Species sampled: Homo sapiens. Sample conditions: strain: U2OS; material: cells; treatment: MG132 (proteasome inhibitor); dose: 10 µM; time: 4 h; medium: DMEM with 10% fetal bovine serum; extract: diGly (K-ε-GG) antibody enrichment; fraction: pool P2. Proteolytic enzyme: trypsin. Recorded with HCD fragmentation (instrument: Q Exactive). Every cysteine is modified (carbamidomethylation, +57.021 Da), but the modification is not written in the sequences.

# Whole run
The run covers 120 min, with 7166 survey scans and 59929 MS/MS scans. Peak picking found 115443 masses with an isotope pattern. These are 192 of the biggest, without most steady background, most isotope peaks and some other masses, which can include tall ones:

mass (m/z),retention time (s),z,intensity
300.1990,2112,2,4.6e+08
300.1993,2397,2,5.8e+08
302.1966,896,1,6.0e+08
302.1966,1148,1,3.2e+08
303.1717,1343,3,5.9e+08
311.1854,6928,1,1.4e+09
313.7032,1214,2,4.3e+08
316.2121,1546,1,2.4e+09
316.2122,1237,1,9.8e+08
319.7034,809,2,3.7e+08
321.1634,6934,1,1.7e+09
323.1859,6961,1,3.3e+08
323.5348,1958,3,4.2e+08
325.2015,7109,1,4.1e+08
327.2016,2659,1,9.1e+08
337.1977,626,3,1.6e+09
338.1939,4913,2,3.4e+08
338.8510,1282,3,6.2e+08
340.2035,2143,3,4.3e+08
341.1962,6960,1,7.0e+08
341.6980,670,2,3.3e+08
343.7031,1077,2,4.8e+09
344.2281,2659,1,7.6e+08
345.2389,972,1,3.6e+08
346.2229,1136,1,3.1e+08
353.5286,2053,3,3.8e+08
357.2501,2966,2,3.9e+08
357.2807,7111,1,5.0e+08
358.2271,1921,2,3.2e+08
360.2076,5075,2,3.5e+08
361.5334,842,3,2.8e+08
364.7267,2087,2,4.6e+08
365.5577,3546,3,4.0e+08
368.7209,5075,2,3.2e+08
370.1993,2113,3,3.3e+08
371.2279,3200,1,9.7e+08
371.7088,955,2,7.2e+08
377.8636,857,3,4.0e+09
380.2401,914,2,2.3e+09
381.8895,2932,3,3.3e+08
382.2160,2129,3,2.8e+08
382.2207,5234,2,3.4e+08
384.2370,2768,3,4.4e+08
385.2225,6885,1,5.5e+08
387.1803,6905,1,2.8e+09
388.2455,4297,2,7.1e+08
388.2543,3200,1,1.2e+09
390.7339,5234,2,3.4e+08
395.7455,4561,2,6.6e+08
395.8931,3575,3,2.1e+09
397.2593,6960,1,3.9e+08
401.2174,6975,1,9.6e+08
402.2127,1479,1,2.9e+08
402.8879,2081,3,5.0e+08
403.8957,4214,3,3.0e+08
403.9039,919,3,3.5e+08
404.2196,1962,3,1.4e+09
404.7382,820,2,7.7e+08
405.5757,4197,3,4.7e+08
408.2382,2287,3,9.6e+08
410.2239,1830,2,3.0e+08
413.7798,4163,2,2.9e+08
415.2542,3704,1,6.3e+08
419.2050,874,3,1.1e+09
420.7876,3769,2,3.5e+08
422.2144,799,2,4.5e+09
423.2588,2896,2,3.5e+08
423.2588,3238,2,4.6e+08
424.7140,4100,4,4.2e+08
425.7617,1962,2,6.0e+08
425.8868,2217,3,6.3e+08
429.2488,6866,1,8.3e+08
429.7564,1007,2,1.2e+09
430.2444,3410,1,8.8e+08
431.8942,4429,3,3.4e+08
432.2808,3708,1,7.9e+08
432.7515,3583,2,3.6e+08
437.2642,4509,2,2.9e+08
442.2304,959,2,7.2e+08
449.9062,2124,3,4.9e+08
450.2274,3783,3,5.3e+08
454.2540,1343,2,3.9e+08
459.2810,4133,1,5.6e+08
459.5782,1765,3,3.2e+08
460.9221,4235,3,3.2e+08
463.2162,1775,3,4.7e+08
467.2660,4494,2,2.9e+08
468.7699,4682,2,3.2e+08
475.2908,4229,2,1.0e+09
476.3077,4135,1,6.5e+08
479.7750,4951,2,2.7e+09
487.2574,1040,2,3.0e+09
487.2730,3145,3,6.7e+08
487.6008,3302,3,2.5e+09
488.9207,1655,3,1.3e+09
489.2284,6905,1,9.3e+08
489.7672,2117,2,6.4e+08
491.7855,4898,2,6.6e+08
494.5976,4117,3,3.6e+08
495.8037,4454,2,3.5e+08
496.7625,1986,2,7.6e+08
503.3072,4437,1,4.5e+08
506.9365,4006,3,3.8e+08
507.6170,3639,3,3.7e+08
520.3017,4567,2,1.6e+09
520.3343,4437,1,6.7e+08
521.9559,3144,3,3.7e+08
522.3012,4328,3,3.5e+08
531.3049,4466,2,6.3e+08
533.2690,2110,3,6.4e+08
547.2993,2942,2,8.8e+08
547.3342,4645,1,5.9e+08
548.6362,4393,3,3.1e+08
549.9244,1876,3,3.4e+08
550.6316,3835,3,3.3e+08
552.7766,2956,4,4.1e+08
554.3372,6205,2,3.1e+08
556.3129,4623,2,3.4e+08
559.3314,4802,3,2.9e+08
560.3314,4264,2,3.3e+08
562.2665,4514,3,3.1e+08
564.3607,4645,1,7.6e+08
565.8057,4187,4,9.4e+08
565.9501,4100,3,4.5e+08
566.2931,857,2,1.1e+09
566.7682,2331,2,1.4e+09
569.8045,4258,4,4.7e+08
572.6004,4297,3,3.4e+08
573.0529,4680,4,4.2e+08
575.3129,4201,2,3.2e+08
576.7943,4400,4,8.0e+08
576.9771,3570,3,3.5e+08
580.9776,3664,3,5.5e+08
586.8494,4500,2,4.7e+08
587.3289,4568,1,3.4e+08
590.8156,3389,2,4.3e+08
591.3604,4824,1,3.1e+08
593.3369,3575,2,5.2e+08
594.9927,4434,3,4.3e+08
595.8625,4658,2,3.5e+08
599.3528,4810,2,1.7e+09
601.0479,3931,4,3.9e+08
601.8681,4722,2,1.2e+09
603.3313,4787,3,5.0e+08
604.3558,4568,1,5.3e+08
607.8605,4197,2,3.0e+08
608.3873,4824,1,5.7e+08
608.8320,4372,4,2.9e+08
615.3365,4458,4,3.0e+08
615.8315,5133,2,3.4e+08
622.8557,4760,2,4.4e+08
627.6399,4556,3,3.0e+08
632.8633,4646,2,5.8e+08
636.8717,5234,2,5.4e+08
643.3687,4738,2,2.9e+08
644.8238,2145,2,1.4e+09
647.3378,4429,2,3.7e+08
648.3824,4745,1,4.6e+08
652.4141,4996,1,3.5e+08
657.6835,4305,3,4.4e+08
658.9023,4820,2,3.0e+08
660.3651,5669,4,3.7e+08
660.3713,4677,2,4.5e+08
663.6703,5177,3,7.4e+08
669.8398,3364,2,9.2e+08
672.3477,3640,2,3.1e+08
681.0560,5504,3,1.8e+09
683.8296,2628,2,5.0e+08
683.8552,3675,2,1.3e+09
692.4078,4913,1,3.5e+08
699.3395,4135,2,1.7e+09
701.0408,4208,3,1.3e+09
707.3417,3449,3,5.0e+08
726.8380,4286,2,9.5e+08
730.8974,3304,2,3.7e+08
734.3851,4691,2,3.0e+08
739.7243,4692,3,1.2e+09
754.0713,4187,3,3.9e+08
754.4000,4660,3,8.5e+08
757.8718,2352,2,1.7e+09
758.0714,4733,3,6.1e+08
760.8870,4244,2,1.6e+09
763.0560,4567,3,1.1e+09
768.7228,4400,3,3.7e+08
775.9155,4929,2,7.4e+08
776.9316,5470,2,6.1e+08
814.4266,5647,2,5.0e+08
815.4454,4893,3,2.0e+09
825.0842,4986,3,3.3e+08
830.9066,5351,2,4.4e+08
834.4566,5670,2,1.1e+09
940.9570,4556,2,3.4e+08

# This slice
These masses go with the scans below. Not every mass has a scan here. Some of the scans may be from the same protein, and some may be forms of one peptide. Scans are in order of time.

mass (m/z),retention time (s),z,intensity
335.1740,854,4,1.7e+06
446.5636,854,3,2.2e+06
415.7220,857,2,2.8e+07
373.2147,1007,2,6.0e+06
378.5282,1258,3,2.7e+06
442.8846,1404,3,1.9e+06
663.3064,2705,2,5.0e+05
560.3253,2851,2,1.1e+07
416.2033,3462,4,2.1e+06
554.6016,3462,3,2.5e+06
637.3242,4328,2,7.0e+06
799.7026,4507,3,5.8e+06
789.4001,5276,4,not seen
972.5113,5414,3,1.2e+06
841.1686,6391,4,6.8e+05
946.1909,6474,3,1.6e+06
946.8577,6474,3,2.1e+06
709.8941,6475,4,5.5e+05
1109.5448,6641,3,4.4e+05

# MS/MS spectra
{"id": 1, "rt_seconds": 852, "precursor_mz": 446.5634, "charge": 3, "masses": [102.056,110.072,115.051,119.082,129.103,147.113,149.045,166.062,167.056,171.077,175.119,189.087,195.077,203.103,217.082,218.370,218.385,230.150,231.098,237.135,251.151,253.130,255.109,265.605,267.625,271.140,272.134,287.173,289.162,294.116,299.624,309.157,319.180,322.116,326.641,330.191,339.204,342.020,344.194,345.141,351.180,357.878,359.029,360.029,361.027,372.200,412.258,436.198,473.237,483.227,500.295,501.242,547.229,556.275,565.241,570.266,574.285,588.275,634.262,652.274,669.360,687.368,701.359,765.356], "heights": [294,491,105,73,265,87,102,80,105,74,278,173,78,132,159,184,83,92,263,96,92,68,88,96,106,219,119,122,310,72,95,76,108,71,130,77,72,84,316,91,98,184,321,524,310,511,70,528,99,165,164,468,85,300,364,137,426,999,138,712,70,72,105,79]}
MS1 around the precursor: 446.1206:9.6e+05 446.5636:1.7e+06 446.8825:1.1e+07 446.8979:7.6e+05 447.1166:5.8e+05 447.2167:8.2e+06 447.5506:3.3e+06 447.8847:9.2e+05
Candidate: SDHLALHM[+15.9949]K[+114.0429]R - 60%
Peak assignments:
110.072 → imm(H)
175.119 → y1+
500.295 → y3-CH4SO+
319.180 → y4-CH4SO++
701.359 → y4+
351.180 → y4++
322.116 → b3-H2O+

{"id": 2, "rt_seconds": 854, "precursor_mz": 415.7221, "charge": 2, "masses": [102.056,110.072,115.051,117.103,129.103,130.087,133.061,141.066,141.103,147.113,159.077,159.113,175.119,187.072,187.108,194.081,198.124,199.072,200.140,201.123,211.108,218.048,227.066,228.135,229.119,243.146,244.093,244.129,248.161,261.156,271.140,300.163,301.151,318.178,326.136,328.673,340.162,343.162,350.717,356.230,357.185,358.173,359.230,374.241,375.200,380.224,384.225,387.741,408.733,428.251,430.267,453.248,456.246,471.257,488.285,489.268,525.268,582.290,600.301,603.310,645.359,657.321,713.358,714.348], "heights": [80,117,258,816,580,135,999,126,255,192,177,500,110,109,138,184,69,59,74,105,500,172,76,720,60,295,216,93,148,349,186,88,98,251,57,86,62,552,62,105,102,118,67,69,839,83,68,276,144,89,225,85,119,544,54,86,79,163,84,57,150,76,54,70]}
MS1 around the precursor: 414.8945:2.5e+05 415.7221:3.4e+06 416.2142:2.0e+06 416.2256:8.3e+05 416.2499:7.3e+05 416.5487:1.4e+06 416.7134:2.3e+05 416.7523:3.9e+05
Candidate: no reliable match

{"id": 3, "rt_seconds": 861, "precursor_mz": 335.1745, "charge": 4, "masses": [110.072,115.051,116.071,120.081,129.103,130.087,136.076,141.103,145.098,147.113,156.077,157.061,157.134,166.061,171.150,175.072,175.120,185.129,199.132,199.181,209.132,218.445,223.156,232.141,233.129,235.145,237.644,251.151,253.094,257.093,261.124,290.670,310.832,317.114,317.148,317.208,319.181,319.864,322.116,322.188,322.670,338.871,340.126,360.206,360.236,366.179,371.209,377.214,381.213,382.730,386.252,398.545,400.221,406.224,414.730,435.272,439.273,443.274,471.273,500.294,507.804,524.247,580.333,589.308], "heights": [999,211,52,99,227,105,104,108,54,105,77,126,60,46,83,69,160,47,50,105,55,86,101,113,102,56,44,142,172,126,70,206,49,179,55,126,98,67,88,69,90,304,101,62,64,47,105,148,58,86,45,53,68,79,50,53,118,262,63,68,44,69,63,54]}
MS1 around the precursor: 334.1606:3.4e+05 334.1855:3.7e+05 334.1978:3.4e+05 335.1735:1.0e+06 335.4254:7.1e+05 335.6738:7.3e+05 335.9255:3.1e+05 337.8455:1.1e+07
Candidate: SDHLALHM[+15.9949]K[+114.0429]R - 90%
Peak assignments:
110.072 → imm(H)
175.120 → y1+
340.126 → b3+
322.116 → b3-H2O+
524.247 → b5+
322.188 → internal-HLA
175.072 → a2+
500.294 → y3-CH4SO+
209.132 → y2++
435.272 → internal-HLAL
366.179 → internal-DHL

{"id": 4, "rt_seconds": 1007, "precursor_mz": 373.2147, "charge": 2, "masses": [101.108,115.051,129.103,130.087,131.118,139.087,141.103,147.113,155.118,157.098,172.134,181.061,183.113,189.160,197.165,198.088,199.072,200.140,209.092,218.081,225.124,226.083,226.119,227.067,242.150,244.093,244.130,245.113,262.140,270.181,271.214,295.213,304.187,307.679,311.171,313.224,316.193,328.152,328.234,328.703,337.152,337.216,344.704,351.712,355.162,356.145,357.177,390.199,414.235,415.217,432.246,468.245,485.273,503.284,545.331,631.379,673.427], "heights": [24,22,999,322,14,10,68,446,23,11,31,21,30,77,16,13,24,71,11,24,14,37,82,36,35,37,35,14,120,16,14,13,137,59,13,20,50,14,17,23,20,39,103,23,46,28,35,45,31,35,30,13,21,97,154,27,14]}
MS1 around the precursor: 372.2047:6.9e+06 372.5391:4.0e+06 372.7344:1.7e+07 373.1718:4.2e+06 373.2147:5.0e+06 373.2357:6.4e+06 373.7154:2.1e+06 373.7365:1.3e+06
Candidate: no reliable match

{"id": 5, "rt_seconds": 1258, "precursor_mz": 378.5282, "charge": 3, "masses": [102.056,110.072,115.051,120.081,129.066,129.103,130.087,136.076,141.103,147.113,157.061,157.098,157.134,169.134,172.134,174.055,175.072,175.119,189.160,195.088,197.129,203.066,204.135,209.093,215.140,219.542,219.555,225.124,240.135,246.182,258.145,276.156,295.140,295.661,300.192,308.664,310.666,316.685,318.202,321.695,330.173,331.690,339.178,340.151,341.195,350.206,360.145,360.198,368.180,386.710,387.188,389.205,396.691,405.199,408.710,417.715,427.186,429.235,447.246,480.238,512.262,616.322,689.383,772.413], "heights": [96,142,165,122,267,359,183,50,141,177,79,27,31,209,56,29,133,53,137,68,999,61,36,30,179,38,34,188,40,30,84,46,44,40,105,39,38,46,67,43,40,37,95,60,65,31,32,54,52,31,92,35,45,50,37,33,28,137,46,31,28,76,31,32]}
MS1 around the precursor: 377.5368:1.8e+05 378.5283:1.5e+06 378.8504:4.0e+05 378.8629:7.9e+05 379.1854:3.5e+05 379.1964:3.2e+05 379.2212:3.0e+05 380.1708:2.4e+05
Candidate: unidentified

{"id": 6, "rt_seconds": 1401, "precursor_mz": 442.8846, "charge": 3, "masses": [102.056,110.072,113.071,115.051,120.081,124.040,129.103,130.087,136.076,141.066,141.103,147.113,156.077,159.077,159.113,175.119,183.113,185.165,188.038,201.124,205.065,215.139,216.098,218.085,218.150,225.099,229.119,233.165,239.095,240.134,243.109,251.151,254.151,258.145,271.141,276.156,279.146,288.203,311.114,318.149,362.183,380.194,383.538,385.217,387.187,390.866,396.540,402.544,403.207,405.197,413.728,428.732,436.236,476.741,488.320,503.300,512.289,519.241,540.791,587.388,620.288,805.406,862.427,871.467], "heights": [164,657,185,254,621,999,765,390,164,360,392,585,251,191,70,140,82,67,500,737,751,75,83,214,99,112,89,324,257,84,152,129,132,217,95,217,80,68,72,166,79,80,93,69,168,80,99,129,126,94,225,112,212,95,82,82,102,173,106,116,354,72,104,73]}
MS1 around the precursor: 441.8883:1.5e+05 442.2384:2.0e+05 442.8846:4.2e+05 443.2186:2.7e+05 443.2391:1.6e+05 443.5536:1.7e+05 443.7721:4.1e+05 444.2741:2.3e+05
Candidate: GM[+15.9949]LFK[+114.0429]TNEEK - 99%
Peak assignments:
129.103 → y1-H2O+
205.065 → b2+
120.081 → imm(F)
147.113 → y1+
130.087 → y1-NH3+
141.066 → b2-CH4SO+
620.288 → y5+
258.145 → y2-H2O+
276.156 → y2+
519.241 → y4+
387.187 → y3-H2O+
318.149 → b3+
102.056 → imm(E)
254.151 → b3-CH4SO+
862.427 → y6+
405.197 → y3+
503.300 → internal-LFK[+114.0429]

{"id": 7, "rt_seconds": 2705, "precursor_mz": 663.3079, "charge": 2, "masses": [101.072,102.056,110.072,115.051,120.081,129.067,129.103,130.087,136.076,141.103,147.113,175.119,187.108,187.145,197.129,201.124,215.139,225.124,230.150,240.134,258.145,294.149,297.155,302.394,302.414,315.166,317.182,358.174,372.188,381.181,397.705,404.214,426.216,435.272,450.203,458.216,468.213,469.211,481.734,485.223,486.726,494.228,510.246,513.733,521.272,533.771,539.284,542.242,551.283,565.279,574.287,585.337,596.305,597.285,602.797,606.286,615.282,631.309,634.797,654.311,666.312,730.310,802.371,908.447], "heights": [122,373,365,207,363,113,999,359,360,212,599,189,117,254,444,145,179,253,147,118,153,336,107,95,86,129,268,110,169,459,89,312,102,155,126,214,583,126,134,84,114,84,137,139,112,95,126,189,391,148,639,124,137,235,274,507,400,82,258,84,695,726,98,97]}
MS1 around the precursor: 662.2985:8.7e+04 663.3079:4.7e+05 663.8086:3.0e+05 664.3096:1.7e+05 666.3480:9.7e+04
Candidate: [-17.0265]-QLEK[+114.0429]DFSSM[+15.9949]K - 99%
Peak assignments:
129.103 → y1-H2O+
730.310 → y6+
666.312 → y6-CH4SO+
147.113 → y1+
468.213 → y4+
381.181 → y3+
197.129 → a2+
615.282 → y5+
551.283 → y5-CH4SO+
102.056 → imm(E)
120.081 → imm(F)
130.087 → y1-NH3+
294.149 → y2+
404.214 → y4-CH4SO+
317.182 → y3-CH4SO+
225.124 → b2+
542.242 → y8-H2O++
230.150 → y2-CH4SO+
596.305 → b4+
450.203 → y4-H2O+
101.072 → imm(Q)
486.726 → y7++
908.447 → y7-CH4SO+
631.309 → p-CH4SO++

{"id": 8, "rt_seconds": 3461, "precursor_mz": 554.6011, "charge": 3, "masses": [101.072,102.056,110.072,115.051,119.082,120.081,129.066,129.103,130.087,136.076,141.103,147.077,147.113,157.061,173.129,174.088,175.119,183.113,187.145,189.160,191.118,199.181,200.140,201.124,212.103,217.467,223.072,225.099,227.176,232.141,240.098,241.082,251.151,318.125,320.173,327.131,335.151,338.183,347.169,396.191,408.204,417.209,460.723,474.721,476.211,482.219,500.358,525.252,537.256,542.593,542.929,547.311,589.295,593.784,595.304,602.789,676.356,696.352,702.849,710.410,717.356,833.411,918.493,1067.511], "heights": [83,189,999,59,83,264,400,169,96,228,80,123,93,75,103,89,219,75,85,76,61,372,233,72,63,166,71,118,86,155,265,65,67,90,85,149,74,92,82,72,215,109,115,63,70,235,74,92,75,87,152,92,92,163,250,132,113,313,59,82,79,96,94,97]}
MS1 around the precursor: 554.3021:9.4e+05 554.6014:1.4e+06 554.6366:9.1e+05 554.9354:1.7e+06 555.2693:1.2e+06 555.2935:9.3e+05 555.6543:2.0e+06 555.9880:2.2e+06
Candidate: EQSLHSFHTLFCR - 99%
Peak assignments:
110.072 → imm(H)
696.352 → y5+
240.098 → b2-H2O+
120.081 → imm(F)
595.304 → y4+
482.219 → y3+
175.119 → y1+
408.204 → y6-H2O++
102.056 → a1+
593.784 → y9-H2O++
327.131 → b3-H2O+
602.789 → y9++
225.099 → internal-HS
417.209 → y6++
173.129 → internal-SL-CO
833.411 → y6+
338.183 → internal-SLH
318.125 → y2-NH3+
320.173 → internal-SLH-H2O
101.072 → imm(Q)
183.113 → internal-SL-H2O
335.151 → y2+
201.124 → internal-SL
251.151 → internal-LH
241.082 → b2-NH3+
474.721 → b8-H2O++
702.849 → y11++

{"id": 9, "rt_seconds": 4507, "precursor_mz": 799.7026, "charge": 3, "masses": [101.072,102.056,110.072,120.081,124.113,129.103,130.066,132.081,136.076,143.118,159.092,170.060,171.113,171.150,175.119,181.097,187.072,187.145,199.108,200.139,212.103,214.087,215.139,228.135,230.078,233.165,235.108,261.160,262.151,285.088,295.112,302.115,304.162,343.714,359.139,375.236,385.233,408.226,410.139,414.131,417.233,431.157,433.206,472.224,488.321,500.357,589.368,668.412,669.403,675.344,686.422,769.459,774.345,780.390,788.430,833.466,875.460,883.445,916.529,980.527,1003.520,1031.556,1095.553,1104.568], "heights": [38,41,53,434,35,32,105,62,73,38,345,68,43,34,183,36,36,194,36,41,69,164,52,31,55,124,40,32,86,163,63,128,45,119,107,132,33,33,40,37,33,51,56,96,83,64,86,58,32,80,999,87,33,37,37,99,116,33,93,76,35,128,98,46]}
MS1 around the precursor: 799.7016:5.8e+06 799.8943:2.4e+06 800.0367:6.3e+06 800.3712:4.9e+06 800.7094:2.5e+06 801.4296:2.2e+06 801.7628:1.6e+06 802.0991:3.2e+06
Candidate: WDETK[+114.0429]GEDNIDFM[+15.9949]PTILSR - 90%
Peak assignments:
686.422 → y6+
120.081 → imm(F)
159.092 → imm(W)
187.145 → internal-TI-CO
175.119 → y1+
375.236 → y3+
302.115 → b2+
1031.556 → y9-CH4SO+
343.714 → y6++
833.466 → y7+
1095.553 → y9+
916.529 → y8-CH4SO+
769.459 → y7-CH4SO+
262.151 → y2+
589.368 → y5+
488.321 → y4+
980.527 → y8+
295.112 → internal-FM[+15.9949]
668.412 → y6-H2O+
230.078 → internal-DN
215.139 → internal-TI
431.157 → b3+
171.113 → internal-PT-CO
200.139 → internal-NI-CO
102.056 → imm(E)
410.139 → internal-DFM[+15.9949]
181.097 → internal-PT-H2O
199.108 → internal-PT
187.072 → internal-GE
774.345 → b5+
417.233 → y7++
408.226 → y7-H2O++
385.233 → y7-CH4SO++
228.135 → internal-NI

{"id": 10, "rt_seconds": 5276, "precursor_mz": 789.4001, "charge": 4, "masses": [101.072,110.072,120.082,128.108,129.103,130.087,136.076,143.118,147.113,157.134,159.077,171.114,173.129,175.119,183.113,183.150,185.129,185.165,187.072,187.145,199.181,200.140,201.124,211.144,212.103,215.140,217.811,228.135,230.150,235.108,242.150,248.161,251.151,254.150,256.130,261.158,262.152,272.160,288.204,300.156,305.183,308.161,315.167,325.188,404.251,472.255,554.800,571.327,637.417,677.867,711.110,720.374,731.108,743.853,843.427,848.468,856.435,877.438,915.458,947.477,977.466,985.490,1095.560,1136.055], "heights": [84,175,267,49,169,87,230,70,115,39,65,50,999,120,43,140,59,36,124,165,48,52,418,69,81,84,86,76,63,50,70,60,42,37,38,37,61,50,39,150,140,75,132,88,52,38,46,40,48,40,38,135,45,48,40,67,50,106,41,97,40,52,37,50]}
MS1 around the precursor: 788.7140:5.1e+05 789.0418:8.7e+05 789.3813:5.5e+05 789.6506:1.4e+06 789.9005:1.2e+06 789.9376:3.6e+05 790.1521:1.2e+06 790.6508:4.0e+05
Candidate: SINPLGGFVHYGEVTNDFVM[+15.9949]LKGCVVGTK - 90%
Peak assignments:
173.129 → a2+
201.124 → b2+
120.082 → imm(F)
136.076 → imm(Y)
110.072 → imm(H)
129.103 → y1-H2O+
305.183 → y3+
183.150 → internal-PL-CO
720.374 → y7+
315.167 → b3+
187.072 → internal-GE
147.113 → y1+
877.438 → y24+++
947.477 → y26+++
325.188 → internal-INP
130.087 → y1-NH3+
212.103 → internal-NP
228.135 → internal-IN
143.118 → internal-LG-CO
211.144 → internal-PL
848.468 → y8+
159.077 → internal-GT
230.150 → y2-H2O+
248.161 → y2+
985.490 → y18++
200.140 → internal-IN-CO
404.251 → y4+
171.114 → internal-LG
554.800 → y10++
183.113 → b2-H2O+
677.867 → y12++
843.427 → b16++
571.327 → internal-PLGGFV
472.255 → internal-PLGGF

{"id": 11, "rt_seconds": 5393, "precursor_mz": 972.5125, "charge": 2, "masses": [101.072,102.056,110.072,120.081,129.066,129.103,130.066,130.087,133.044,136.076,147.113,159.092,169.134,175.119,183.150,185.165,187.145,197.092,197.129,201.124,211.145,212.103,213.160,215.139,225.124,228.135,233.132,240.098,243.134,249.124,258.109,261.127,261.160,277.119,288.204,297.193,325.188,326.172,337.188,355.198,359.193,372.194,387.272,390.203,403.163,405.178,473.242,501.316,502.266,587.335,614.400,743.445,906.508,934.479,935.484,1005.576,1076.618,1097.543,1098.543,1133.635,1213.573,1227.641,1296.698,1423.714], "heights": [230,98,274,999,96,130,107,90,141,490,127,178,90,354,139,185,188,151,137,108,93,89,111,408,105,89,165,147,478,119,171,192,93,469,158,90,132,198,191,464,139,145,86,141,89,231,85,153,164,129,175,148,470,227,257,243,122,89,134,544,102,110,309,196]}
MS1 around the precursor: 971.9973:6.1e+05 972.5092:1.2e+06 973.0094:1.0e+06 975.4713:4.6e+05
Candidate: M[+15.9949]LTELLFELHVAATPDK - 45%; alternatively QLSHPANFGPRKYCLR - 10%
Peak assignments for the leading candidate:
120.081 → imm(F)
110.072 → imm(H)
261.127 → b2+
233.132 → a2+
359.193 → y3+
197.129 → b2-CH4SO+
129.103 → y1-H2O+
147.113 → y1+
1227.641 → y11+
102.056 → imm(E)
130.087 → y1-NH3+
Likely interfering peptide: ELFEQYGAVYEINVLR, 2+, precursor 972.00. Ions: y1+ 175.119, b2+ 243.134, y2+ 288.204, y3+ 387.272, b3+ 390.203, y4+ 501.316, y5+ 614.400, y6+ 743.445, y7+ 906.508, y8+ 1005.576, y10+ 1133.635, y11+ 1296.698

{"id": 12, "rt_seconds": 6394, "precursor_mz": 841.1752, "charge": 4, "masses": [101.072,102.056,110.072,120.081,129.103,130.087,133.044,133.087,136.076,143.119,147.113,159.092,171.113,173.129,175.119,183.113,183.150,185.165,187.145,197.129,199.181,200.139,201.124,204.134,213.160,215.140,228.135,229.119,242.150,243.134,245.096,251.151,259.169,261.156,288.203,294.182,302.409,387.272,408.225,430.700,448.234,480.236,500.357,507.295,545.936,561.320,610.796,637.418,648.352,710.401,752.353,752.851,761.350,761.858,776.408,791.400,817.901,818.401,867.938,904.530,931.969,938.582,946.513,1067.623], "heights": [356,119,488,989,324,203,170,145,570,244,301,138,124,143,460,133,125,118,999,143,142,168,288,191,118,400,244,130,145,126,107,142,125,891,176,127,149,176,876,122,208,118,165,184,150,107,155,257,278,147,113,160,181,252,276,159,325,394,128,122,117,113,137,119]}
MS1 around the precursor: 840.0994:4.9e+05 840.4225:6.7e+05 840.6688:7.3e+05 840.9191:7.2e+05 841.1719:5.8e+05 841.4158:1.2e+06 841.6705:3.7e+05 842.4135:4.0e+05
Candidate: no confident match

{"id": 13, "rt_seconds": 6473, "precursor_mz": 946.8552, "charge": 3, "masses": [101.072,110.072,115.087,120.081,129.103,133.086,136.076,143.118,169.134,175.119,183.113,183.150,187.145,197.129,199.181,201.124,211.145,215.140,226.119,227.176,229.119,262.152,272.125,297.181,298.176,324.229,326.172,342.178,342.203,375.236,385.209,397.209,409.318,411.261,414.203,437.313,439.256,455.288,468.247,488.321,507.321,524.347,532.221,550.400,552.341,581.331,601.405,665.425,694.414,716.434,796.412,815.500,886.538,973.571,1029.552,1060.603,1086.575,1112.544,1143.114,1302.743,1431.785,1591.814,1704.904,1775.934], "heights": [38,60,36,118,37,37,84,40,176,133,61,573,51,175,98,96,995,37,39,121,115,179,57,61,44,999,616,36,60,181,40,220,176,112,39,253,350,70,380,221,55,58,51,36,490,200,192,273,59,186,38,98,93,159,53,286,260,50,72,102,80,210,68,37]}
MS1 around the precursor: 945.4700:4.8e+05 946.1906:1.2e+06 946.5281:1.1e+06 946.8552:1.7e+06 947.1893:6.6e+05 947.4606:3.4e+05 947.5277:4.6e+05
Candidate: LDPLLLPVEAAICEK[+114.0429]SSAVDILLSR as its M+2 isotope - 99%
Peak assignments:
324.229 → internal-PLL
211.145 → internal-PL
326.172 → b3+
183.150 → internal-PL-CO
552.341 → b5+
468.247 → internal-PVEAA
439.256 → b4+
1060.603 → y10+
665.425 → b6+
1086.575 → y19++
437.313 → internal-PLLL
488.321 → y4+
397.209 → internal-PVEA
1591.814 → y13+
581.331 → internal-PVEAAI
601.405 → y5+
716.434 → y6+
375.236 → y3+
262.152 → y2+
169.134 → internal-PV-CO
197.129 → internal-PV
973.571 → y9+
175.119 → y1+
227.176 → internal-LL
229.119 → b2+
411.261 → a4+
1302.743 → y11+
815.500 → y7+
199.181 → internal-LL-CO
201.124 → a2+
886.538 → y8+
1431.785 → y12+
1143.114 → y20++
455.288 → internal-DILL
1704.904 → y14+
342.203 → internal-DIL
524.347 → a5+
272.125 → internal-EAA
532.221 → internal-CEK[+114.0429]
298.176 → a3+
385.209 → internal-EAAI
796.412 → y13++
1775.934 → y15+

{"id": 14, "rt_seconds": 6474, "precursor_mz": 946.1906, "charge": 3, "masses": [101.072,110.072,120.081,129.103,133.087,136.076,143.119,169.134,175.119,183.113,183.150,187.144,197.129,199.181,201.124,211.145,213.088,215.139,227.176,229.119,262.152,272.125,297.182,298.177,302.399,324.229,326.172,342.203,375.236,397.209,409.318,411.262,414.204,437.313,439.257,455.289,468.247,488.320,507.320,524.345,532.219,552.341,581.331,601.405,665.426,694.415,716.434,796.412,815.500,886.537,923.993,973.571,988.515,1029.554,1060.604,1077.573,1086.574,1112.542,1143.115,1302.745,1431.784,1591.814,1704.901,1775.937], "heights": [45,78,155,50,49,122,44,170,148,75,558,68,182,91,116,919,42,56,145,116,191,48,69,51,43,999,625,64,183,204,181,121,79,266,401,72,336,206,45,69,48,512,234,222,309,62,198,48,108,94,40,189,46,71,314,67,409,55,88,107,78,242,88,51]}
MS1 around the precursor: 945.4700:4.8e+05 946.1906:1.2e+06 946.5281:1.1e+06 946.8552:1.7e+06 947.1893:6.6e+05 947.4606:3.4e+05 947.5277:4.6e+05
Candidate: LDPLLLPVEAAICEK[+114.0429]SSAVDILLSR - 99%
Peak assignments:
324.229 → internal-PLL
211.145 → internal-PL
326.172 → b3+
183.150 → internal-PL-CO
552.341 → b5+
1086.574 → y19++
439.257 → b4+
468.247 → internal-PVEAA
1060.604 → y10+
665.426 → b6+
437.313 → internal-PLLL
1591.814 → y13+
581.331 → internal-PVEAAI
601.405 → y5+
488.320 → y4+
397.209 → internal-PVEA
716.434 → y6+
262.152 → y2+
973.571 → y9+
375.236 → y3+
197.129 → internal-PV
169.134 → internal-PV-CO
175.119 → y1+
227.176 → internal-LL
411.262 → a4+
229.119 → b2+
201.124 → a2+
815.500 → y7+
1302.745 → y11+
886.537 → y8+
199.181 → internal-LL-CO
1704.901 → y14+
1143.115 → y20++
1431.784 → y12+
455.289 → internal-DILL
524.345 → a5+
1077.573 → y19-H2O++
342.203 → internal-DIL
1775.937 → y15+
298.177 → a3+
796.412 → y13++
532.219 → internal-CEK[+114.0429]
272.125 → internal-EAA
988.515 → y17++
213.088 → internal-DP
923.993 → y16++

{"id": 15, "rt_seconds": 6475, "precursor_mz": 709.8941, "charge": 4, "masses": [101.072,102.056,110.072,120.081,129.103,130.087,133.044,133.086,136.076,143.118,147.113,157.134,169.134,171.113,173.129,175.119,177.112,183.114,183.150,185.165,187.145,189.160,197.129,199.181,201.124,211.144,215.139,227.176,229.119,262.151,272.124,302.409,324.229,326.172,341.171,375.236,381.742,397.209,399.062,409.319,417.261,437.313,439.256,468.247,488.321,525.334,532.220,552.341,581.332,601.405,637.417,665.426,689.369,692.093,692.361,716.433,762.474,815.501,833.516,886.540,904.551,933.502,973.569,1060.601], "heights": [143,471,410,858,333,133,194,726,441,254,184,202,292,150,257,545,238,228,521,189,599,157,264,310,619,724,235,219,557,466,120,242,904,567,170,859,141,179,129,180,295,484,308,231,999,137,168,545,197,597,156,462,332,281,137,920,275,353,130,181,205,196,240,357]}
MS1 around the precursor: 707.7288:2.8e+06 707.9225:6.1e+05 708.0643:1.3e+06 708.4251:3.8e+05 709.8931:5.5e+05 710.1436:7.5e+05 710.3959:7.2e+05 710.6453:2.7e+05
The same neutral mass as scan 14, at another charge and at about the same time. Recurring here: that scan's y3+, y4+, y5+, y6+, y7+, y8+, y9+ and y10+.
Candidate: LDPLLLPVEAAICEK[+114.0429]SSAVDILLSR - 99%
Peak assignments:
488.321 → y4+
716.433 → y6+
324.229 → internal-PLL
375.236 → y3+
201.124 → a2+
601.405 → y5+
326.172 → b3+
229.119 → b2+
552.341 → b5+
175.119 → y1+
437.313 → internal-PLLL
102.056 → imm(E)
262.151 → y2+
665.426 → b6+
1060.601 → y10+
815.501 → y7+
439.256 → b4+
762.474 → b7+
973.569 → y9+
468.247 → internal-PVEAA
581.332 → internal-PVEAAI
133.044 → imm(C(cam))
886.540 → y8+
397.209 → internal-PVEA
532.220 → internal-CEK[+114.0429]
692.361 → y18+++
272.124 → internal-EAA

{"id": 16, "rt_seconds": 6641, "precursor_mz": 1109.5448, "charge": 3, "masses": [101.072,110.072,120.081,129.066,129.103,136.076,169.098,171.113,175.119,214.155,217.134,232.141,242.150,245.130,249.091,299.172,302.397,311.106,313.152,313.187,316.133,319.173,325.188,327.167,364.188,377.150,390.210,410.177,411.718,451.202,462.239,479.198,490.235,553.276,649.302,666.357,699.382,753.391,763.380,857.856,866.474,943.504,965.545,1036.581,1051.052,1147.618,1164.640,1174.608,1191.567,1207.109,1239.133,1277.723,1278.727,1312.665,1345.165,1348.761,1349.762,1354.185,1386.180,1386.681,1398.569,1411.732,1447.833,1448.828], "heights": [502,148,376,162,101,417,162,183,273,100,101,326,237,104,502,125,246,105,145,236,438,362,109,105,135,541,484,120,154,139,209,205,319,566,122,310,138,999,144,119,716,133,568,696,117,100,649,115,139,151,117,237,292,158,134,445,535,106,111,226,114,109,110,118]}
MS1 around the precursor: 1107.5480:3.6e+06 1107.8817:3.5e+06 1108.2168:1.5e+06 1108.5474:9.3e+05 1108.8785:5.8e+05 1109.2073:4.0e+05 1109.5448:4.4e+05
Candidate: no confident match

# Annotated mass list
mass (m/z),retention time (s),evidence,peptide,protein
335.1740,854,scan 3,SDHLALHM[+15.9949]K[+114.0429]R,KLF7 (or a close relative)
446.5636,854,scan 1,SDHLALHM[+15.9949]K[+114.0429]R (uncertain),"KLF7 (or a close relative), if the peptide is right"
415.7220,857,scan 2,unlabelled,-
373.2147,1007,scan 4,unlabelled,-
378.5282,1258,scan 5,unlabelled,-
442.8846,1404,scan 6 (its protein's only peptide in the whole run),GM[+15.9949]LFK[+114.0429]TNEEK,SERPINB8 (rests on one peptide)
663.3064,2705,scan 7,[-17.0265]-QLEK[+114.0429]DFSSM[+15.9949]K,RPL3
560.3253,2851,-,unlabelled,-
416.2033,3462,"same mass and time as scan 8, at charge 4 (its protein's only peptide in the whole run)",EQSLHSFHTLFCR,EZH1 (or a close relative) (rests on one peptide)
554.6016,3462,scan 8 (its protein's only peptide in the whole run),EQSLHSFHTLFCR,EZH1 (or a close relative) (rests on one peptide)
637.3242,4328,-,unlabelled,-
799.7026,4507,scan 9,WDETK[+114.0429]GEDNIDFM[+15.9949]PTILSR,MCM5
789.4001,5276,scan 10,SINPLGGFVHYGEVTNDFVM[+15.9949]LKGCVVGTK,RPL3
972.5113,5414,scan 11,M[+15.9949]LTELLFELHVAATPDK (only a guess),"FAM114A1, if the peptide is right"
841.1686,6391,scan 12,unlabelled,-
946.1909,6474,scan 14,LDPLLLPVEAAICEK[+114.0429]SSAVDILLSR,KLF7
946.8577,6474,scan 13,LDPLLLPVEAAICEK[+114.0429]SSAVDILLSR as its M+2 isotope,KLF7
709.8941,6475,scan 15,LDPLLLPVEAAICEK[+114.0429]SSAVDILLSR,KLF7
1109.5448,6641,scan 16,unlabelled,-

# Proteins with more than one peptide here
- Scans 3, 13, 14 and 15: 2 peptides of Krueppel-like factor 7 (KLF7, O75840). These scans cover residues 77-101 and 291-300 of its 302 residues. 1 of the peptides could also come from a close relative. Scan 1 may belong here too.
- Scans 7 and 10: 2 peptides of Large ribosomal subunit protein uL3 (RPL3, P39023). These scans cover residues 145-154 and 313-341 of its 403 residues.